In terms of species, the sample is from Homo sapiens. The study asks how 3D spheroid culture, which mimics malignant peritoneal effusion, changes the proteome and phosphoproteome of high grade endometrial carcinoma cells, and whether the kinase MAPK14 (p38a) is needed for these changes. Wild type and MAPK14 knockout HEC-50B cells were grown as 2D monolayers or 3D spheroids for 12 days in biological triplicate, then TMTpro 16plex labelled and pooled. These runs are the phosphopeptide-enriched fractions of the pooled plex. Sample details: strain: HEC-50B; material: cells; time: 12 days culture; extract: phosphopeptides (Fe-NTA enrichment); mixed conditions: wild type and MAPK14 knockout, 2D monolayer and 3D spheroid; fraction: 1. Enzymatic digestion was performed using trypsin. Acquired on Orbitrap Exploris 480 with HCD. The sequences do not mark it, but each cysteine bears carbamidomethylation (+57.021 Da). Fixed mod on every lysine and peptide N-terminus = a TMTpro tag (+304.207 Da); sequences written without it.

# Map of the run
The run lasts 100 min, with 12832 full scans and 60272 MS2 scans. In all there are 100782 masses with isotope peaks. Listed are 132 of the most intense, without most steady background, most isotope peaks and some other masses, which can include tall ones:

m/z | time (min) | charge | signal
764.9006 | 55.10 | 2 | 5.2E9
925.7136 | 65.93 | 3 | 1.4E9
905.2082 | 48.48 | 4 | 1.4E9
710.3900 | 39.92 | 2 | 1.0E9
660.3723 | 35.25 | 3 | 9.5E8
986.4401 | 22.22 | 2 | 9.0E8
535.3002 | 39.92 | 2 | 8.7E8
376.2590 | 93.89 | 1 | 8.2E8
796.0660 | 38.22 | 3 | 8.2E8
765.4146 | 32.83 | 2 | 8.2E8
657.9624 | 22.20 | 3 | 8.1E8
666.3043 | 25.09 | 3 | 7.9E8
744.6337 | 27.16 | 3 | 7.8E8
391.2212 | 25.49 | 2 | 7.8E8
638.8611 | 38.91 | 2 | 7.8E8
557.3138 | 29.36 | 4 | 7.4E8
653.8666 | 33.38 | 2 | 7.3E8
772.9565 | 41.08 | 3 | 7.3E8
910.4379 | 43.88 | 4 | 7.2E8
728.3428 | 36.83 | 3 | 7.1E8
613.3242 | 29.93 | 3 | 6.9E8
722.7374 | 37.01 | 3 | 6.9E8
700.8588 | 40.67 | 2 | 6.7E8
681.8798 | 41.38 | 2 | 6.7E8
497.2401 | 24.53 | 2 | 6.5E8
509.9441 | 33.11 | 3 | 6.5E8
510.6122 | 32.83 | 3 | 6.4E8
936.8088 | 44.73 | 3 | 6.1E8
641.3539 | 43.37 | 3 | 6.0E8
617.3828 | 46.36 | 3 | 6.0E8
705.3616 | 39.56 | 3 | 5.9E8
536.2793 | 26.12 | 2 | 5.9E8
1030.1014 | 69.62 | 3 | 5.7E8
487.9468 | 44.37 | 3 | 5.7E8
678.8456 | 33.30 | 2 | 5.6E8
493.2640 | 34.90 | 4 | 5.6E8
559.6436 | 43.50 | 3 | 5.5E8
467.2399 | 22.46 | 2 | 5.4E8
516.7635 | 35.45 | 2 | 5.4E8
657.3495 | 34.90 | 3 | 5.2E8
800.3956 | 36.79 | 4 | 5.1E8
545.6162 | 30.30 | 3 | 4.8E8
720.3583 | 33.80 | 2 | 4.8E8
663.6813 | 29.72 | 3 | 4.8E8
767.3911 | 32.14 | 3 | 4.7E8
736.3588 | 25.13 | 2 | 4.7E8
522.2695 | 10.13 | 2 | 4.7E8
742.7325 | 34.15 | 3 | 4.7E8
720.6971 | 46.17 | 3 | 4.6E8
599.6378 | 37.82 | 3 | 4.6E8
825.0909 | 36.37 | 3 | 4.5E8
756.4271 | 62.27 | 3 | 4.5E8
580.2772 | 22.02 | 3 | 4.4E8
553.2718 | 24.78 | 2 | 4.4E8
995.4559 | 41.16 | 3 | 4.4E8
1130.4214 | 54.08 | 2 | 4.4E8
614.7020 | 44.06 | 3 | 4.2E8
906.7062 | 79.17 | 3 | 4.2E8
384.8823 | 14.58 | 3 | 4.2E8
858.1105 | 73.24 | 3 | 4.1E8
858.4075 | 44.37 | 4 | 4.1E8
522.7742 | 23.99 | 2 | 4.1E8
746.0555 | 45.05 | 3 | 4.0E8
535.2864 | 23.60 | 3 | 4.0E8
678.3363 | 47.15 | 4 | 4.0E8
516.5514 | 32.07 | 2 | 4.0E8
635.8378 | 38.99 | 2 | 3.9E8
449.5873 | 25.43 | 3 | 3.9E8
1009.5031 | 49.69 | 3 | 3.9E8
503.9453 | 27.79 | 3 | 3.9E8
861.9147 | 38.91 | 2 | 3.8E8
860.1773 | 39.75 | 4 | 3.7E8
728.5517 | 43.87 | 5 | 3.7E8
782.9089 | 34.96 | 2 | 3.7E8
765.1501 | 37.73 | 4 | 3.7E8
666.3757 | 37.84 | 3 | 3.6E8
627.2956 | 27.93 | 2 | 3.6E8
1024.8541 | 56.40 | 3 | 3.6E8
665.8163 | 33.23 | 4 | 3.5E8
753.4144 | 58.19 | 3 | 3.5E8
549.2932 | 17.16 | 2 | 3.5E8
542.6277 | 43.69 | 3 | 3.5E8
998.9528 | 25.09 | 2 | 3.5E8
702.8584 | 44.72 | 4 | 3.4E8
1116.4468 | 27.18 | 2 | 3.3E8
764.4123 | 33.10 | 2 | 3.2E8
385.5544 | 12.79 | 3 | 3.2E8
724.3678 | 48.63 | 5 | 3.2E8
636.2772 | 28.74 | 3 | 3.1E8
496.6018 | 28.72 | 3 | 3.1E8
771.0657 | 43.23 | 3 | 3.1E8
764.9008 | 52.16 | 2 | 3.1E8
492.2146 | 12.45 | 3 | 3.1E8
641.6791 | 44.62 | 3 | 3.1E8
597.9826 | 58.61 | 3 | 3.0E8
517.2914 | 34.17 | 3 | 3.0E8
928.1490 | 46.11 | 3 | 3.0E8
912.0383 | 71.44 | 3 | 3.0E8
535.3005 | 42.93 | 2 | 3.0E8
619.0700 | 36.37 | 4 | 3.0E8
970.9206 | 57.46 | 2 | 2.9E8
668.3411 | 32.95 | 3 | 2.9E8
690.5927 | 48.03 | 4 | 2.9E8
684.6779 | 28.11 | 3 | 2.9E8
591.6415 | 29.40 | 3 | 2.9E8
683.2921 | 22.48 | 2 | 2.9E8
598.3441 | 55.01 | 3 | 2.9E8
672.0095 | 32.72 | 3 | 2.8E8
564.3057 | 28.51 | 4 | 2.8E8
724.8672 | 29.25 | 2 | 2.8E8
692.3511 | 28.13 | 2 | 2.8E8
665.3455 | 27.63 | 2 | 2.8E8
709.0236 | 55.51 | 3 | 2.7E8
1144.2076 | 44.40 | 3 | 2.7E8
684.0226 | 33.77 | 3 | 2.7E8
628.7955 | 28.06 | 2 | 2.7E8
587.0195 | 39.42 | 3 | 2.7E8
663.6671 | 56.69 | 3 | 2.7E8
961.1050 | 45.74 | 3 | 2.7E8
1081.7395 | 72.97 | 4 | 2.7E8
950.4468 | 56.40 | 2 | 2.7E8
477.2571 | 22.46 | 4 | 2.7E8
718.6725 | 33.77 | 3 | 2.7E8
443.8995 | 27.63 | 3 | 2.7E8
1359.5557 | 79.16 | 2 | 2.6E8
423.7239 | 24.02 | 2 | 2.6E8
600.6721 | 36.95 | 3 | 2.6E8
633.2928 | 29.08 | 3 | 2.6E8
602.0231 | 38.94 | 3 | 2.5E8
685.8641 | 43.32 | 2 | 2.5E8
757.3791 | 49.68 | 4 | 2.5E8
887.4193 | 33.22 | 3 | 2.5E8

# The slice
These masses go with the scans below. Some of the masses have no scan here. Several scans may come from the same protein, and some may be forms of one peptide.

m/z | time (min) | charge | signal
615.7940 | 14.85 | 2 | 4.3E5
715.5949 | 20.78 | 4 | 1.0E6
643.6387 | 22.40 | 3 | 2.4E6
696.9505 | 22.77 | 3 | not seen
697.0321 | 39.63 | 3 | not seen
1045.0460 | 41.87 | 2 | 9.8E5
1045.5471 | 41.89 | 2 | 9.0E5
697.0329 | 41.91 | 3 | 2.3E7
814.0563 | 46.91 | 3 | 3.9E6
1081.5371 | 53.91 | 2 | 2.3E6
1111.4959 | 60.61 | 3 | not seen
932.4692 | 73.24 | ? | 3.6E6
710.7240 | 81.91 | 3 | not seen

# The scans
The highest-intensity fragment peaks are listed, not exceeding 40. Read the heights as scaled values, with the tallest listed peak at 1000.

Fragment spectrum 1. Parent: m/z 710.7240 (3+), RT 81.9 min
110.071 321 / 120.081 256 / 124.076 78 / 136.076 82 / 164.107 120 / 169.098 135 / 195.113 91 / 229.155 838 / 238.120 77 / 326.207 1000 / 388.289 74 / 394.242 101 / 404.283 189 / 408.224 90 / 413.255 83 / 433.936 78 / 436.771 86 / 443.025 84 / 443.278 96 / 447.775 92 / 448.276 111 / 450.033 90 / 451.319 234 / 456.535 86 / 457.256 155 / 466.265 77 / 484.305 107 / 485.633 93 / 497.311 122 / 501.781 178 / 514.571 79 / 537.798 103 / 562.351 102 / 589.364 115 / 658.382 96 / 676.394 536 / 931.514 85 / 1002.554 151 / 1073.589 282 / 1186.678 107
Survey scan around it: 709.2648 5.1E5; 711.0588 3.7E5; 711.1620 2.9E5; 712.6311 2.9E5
Assignments:
* 326.207 = y3+
* 229.155 = y2+
* 676.394 = b4+
* 1073.589 = b9+
* 404.283 = b1+
* 1002.554 = b8+
* 169.098 = PA internal
* 589.364 = b3+
* 1186.678 = b10+
* 658.382 = b4-H2O+
* 195.113 = PP internal
* 931.514 = b7+
Suggested sequence: VQGSPTGAALGS[Phospho]PALLPPL, 99%
From: Uridine diphosphate glucose pyrophosphatase NUDT22 (NUDT22, Q9BRQ3)

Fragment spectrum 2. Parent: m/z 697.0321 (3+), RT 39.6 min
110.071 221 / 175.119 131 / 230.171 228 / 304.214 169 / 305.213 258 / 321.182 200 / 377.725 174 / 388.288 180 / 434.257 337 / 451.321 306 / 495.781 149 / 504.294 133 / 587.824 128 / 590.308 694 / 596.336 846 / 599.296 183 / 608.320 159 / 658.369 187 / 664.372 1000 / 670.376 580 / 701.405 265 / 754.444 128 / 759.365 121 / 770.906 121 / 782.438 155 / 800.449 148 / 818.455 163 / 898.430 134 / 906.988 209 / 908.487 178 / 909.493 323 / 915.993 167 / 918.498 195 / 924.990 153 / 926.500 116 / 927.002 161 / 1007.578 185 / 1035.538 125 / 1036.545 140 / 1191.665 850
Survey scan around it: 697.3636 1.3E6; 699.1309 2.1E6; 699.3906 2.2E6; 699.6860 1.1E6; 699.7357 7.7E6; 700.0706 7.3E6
Assignments:
* 664.372 = precursor-H3PO4+++
* 1191.665 = y8+
* 596.336 = y8++
* 590.308 = b3-H3PO4+
* 434.257 = b1+
* 451.321 = y1+
* 701.405 = y10++
* 305.213 = tag ion
* 1007.578 = y6+
* 304.214 = y2++
* 495.781 = y6-NH3++
* 800.449 = b5-H3PO4+
* 898.430 = b5+
* 504.294 = y6++
* 587.824 = y8-NH3++
* 770.906 = b12-H3PO4++
Suggested sequence: ESS[Phospho]PIPSPTSDRK, 85%; ES[Phospho]SPIPSPTSDRK, 10%
The peaks do not settle the modification site.
From: Spectrin beta chain, non-erythrocytic 1 (SPTBN1, Q01082)

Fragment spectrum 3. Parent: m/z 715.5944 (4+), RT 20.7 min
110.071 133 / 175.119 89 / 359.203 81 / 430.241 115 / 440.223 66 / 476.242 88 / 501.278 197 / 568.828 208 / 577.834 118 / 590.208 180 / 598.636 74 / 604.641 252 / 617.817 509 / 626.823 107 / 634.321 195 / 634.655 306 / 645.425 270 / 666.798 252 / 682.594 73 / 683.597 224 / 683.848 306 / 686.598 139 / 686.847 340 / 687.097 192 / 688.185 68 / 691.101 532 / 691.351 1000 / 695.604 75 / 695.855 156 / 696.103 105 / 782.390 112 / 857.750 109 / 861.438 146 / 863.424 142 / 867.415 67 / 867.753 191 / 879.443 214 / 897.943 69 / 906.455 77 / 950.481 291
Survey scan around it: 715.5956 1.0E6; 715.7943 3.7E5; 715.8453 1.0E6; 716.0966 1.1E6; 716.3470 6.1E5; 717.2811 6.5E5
Assignments:
* 691.351 = precursor-H3PO4++++ 13C
* 691.101 = precursor-H3PO4++++
* 634.655 = y19+++ 13C
* 950.481 = y10+
* 879.443 = y9+
* 501.278 = y5+
* 634.321 = y19+++
* 861.438 = b7-H3PO4+
* 110.071 = Imm-H
* 430.241 = y4+
* 782.390 = y8+
* 175.119 = y1+
* 359.203 = y3+
* 906.455 = b16-H3PO4++
* 440.223 = y9++
Suggested sequence: S[Phospho]QGAGSSPRRPQGGSDAPSGHAAPSR, 55%; SQGAGSS[Phospho]PRRPQGGSDAPSGHAAPSR, 25%; SQGAGS[Phospho]SPRRPQGGSDAPSGHAAPSR, 5%
The peaks do not settle the modification site.
From: Isoform 2 of Zinc finger protein 414 (ZNF414, Q96IQ9-2)

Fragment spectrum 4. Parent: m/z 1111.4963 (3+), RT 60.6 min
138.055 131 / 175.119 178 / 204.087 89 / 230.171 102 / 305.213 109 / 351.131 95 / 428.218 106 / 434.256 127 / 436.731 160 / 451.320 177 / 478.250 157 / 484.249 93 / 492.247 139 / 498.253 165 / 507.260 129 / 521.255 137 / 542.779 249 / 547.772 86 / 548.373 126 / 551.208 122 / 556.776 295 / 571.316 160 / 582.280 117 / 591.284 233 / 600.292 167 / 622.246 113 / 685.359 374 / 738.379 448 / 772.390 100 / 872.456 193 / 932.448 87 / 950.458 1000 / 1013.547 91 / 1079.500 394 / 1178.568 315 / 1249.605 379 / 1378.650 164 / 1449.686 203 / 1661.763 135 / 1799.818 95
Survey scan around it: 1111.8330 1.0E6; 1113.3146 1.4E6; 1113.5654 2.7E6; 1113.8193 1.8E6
Assignments: nothing assigned
Suggested sequence: no reliable match

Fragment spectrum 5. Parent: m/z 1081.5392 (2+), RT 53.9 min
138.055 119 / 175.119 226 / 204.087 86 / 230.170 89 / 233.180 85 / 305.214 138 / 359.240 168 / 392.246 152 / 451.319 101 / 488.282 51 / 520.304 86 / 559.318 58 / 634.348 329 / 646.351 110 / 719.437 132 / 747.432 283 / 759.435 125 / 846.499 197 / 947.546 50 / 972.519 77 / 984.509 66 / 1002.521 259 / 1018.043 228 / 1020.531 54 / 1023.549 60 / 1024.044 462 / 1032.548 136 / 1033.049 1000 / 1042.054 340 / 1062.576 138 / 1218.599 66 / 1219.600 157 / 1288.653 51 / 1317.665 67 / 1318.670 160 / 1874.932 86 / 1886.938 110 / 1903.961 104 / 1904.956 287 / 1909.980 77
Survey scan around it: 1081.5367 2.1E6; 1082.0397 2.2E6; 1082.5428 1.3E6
Assignments:
* 634.348 = b3+
* 747.432 = b4+
* 1002.521 = y10-H3PO4+
* 175.119 = y1+
* 846.499 = b5+
* 359.240 = y3+
* 392.246 = b1+
* 1062.576 = b7+
* 305.214 = tag ion
* 1032.548 = precursor-H3PO4++
* 719.437 = a4+
* 759.435 = y7+
* 646.351 = y6+
* 520.304 = b2+
* 1317.665 = y13-H3PO4+
* 1218.599 = y12-H3PO4+
* 559.318 = y5+
* 488.282 = y4+
* 947.546 = b6+
Suggested sequence: SQNIVTDSSS[Phospho]LSAEAIR, 40%; SQNIVTDS[Phospho]SSLSAEAIR, 30%; SQNIVTDSS[Phospho]SLSAEAIR, 25%
The peaks do not settle the modification site.
From: Spectrin beta chain, non-erythrocytic 1 (SPTBN1, Q01082)

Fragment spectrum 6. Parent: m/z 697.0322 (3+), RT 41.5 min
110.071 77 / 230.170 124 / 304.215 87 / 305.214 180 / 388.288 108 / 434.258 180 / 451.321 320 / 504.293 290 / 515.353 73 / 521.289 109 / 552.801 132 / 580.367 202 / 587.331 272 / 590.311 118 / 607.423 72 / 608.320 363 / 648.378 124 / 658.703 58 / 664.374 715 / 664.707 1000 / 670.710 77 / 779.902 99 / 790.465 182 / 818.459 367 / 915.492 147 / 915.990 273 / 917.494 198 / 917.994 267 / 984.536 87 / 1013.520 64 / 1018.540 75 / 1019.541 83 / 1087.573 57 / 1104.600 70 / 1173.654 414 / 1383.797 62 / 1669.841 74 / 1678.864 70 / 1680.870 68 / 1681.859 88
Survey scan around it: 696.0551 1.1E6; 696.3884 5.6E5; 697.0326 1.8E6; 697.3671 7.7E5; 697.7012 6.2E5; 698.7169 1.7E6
The same precursor as scan 2, but 2 min later. A modification may sit on another residue here, which would move the fragments between the two sites. Shared peaks include that scan's b1+, y1+, y2++ and y6++.
Assignments:
* 664.707 = precursor-H3PO4+++ 13C
* 664.374 = precursor-H3PO4+++
* 1173.654 = y8-H3PO4+
* 818.459 = b5+
* 608.320 = b3+
* 451.321 = y1+
* 504.293 = y6++
* 587.331 = y8-H3PO4++
* 790.465 = a5+
* 434.258 = b1+
* 305.214 = tag ion
* 590.311 = b3-H2O+
* 521.289 = b2+
* 984.536 = b7-H3PO4+
* 304.215 = y2++
* 607.423 = y2+
* 1383.797 = y10-H3PO4+
Suggested sequence: ESSPIPS[Phospho]PTSDRK, 98%
From: Spectrin beta chain, non-erythrocytic 1 (SPTBN1, Q01082)

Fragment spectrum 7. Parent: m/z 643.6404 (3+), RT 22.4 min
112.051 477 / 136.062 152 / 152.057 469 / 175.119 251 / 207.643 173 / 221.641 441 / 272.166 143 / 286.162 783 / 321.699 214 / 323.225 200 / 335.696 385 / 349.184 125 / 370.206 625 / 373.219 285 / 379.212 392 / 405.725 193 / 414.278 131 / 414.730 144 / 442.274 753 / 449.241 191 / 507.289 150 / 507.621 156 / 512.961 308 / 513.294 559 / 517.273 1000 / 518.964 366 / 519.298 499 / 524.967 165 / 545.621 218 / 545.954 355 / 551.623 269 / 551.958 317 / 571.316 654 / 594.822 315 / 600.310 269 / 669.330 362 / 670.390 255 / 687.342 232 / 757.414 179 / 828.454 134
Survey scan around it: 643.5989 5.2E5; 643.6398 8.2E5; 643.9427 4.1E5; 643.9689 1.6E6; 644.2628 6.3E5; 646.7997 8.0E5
Assignments:
* 517.273 = y5+
* 286.162 = b2++
* 442.274 = b1+
* 571.316 = b2+
* 370.206 = b4-H2O++
* 221.641 = b1++
* 379.212 = b4++
* 335.696 = b3++
* 600.310 = y6-H3PO4+
* 670.390 = b3+
* 175.119 = y1+
* 687.342 = y7-H3PO4+
* 405.725 = b5-H2O++
* 449.241 = b6-H2O++
* 757.414 = b4+
* 414.730 = b5++
* 828.454 = b5+
* 414.278 = a1+
* 349.184 = y3+
Suggested sequence: HEVSASTQST[Phospho]PASSR, 85%; HEVSASTQS[Phospho]TPASSR, 5%; HEVSAS[Phospho]TQSTPASSR, 5%
The peaks do not settle the modification site.
From: Spectrin beta chain, non-erythrocytic 1 (SPTBN1, Q01082)

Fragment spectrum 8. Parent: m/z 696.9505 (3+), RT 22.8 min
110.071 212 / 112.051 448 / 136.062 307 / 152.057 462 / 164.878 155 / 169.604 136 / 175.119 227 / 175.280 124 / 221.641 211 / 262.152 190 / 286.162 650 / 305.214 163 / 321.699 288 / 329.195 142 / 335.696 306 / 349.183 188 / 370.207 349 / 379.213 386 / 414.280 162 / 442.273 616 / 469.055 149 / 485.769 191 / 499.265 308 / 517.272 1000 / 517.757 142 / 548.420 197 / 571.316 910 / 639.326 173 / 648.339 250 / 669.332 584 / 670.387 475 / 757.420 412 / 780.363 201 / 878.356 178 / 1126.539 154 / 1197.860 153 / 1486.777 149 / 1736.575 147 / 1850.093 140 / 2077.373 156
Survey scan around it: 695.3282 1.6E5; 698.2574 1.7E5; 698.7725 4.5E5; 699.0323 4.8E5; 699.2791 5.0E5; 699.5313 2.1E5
Assignments:
* 517.272 = y5+
* 571.316 = b2+
* 286.162 = b2++
* 442.273 = b1+
* 670.387 = b3+
* 757.420 = b4+
* 379.213 = b4++
* 370.207 = b4-H2O++
* 499.265 = y5-H2O+
* 335.696 = b3++
* 175.119 = y1+
* 110.071 = Imm-H
* 221.641 = b1++
* 262.152 = y2+
* 349.183 = y3+
* 305.214 = tag ion
* 414.280 = a1+
Suggested sequence: HEVSAS[Phospho]TQS[Phospho]T[Phospho]PASSR, 40%; HEVSAS[Phospho]T[Phospho]QST[Phospho]PASSR, 20%; HEVSAST[Phospho]QS[Phospho]T[Phospho]PASSR, 20%; HEVSAS[Phospho]T[Phospho]QS[Phospho]TPASSR, 10%
The peaks do not settle the modification site.
From: Spectrin beta chain, non-erythrocytic 1 (SPTBN1, Q01082)

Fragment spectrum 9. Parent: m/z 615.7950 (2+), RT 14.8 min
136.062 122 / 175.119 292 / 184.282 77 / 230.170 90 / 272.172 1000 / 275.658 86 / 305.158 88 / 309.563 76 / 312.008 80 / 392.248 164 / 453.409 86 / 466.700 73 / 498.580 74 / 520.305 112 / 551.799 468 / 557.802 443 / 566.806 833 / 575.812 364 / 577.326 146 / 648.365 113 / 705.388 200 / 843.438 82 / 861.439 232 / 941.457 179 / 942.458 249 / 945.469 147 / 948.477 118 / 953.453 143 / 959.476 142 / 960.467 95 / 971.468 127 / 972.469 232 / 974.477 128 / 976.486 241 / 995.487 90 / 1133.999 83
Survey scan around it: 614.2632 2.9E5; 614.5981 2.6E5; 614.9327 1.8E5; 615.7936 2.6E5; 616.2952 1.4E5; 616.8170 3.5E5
Assignments:
* 272.172 = y2+
* 566.806 = precursor-H3PO4++
* 175.119 = y1+
* 861.439 = b7-H3PO4+
* 705.388 = b5+
* 392.248 = b1+
* 577.326 = b3+
* 648.365 = b4+
* 520.305 = b2+
Suggested sequence: SQGAGSS[Phospho]PR, 95%
From: Isoform 2 of Zinc finger protein 414 (ZNF414, Q96IQ9-2) (or a close relative)

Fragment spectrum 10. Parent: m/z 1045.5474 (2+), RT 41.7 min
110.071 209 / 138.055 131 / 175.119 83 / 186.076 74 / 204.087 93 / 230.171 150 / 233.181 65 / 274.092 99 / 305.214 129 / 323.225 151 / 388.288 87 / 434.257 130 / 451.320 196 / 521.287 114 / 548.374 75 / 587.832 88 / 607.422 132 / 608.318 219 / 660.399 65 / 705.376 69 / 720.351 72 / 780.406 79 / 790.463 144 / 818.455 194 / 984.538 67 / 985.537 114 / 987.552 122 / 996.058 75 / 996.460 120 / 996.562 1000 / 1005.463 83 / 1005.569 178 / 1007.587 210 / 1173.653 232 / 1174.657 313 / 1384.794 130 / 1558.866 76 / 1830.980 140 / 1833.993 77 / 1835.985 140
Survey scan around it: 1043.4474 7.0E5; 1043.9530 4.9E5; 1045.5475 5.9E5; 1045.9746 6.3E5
Assignments:
* 996.562 = precursor-H3PO4++ 13C
* 1174.657 = y8-H3PO4+ 13C
* 1173.653 = y8-H3PO4+
* 608.318 = b3+
* 1007.587 = y6+
* 451.320 = y1+
* 818.455 = b5+
* 790.463 = a5+
* 607.422 = y2+
* 434.257 = b1+
* 305.214 = tag ion
* 521.287 = b2+
* 985.537 = b7-H3PO4+ 13C
* 996.058 = precursor-H3PO4++
* 705.376 = b4+
* 984.538 = b7-H3PO4+
Suggested sequence: ESSPIPS[Phospho]PTSDRK isolated at M+1, 95%
From: Spectrin beta chain, non-erythrocytic 1 (SPTBN1, Q01082)

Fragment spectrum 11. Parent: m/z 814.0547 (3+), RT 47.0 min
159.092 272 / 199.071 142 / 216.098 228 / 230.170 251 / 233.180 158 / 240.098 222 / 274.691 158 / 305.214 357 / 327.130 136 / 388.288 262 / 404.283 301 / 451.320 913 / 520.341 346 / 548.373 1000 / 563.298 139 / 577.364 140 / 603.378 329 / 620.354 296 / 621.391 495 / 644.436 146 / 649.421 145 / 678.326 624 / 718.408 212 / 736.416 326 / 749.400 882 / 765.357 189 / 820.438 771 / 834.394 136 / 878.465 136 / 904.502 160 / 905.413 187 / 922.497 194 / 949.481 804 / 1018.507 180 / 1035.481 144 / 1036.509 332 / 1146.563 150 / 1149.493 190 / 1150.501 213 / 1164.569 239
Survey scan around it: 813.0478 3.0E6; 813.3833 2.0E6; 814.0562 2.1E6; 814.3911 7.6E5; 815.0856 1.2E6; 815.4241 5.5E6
Assignments:
* 451.320 = y1+
* 749.400 = b4+
* 949.481 = b6+
* 820.438 = b5+
* 621.391 = y3-H3PO4+
* 305.214 = tag ion
* 520.341 = y2-H3PO4+
* 1036.509 = b7+
* 736.416 = y4-H3PO4+
* 404.283 = b1+
* 620.354 = b3+
* 159.092 = Imm-W
* 1164.569 = b8+
* 216.098 = SQ internal
* 922.497 = y5-H3PO4+
* 1018.507 = b7-H2O+
* 1146.563 = b8-H2O+
* 834.394 = y4+
Suggested sequence: VSEEAESQQQWDTS[Phospho]K, 98%
From: Spectrin beta chain, non-erythrocytic 1 (SPTBN1, Q01082)

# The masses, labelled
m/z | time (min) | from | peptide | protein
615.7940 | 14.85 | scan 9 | SQGAGSS[Phospho]PR | ZNF414 (or a close relative)
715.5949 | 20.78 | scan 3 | S[Phospho]QGAGSSPRRPQGGSDAPSGHAAPSR (site uncertain) | ZNF414
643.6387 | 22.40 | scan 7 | HEVSASTQST[Phospho]PASSR (site uncertain) | SPTBN1
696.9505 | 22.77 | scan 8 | HEVSAS[Phospho]TQS[Phospho]T[Phospho]PASSR (site uncertain) | SPTBN1
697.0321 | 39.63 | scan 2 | ESS[Phospho]PIPSPTSDRK (site uncertain) | SPTBN1
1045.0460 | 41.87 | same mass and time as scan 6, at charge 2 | ESSPIPS[Phospho]PTSDRK | SPTBN1
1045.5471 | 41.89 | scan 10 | ESSPIPS[Phospho]PTSDRK isolated at M+1 | SPTBN1
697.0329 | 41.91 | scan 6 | ESSPIPS[Phospho]PTSDRK | SPTBN1
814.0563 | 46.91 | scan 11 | VSEEAESQQQWDTS[Phospho]K | SPTBN1
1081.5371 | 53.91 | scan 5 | SQNIVTDSSS[Phospho]LSAEAIR (site uncertain) | SPTBN1
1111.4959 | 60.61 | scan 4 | unassigned | -
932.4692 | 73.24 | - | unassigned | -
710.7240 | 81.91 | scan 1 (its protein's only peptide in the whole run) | VQGSPTGAALGS[Phospho]PALLPPL | NUDT22 (rests on one peptide)

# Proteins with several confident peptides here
- Scans 2, 5, 6, 7, 8, 10 and 11: 4 peptides of Spectrin beta chain, non-erythrocytic 1 (SPTBN1, Q01082). These scans cover residues 1548-1564, 2109-2123, 2163-2175 and 2311-2325 of its 2364 residues.
- Scans 3 and 9: 2 peptides of Isoform 2 of Zinc finger protein 414 (ZNF414, Q96IQ9-2). These scans cover residues 290-315 of its 390 residues. 1 of the peptides could also come from a close relative.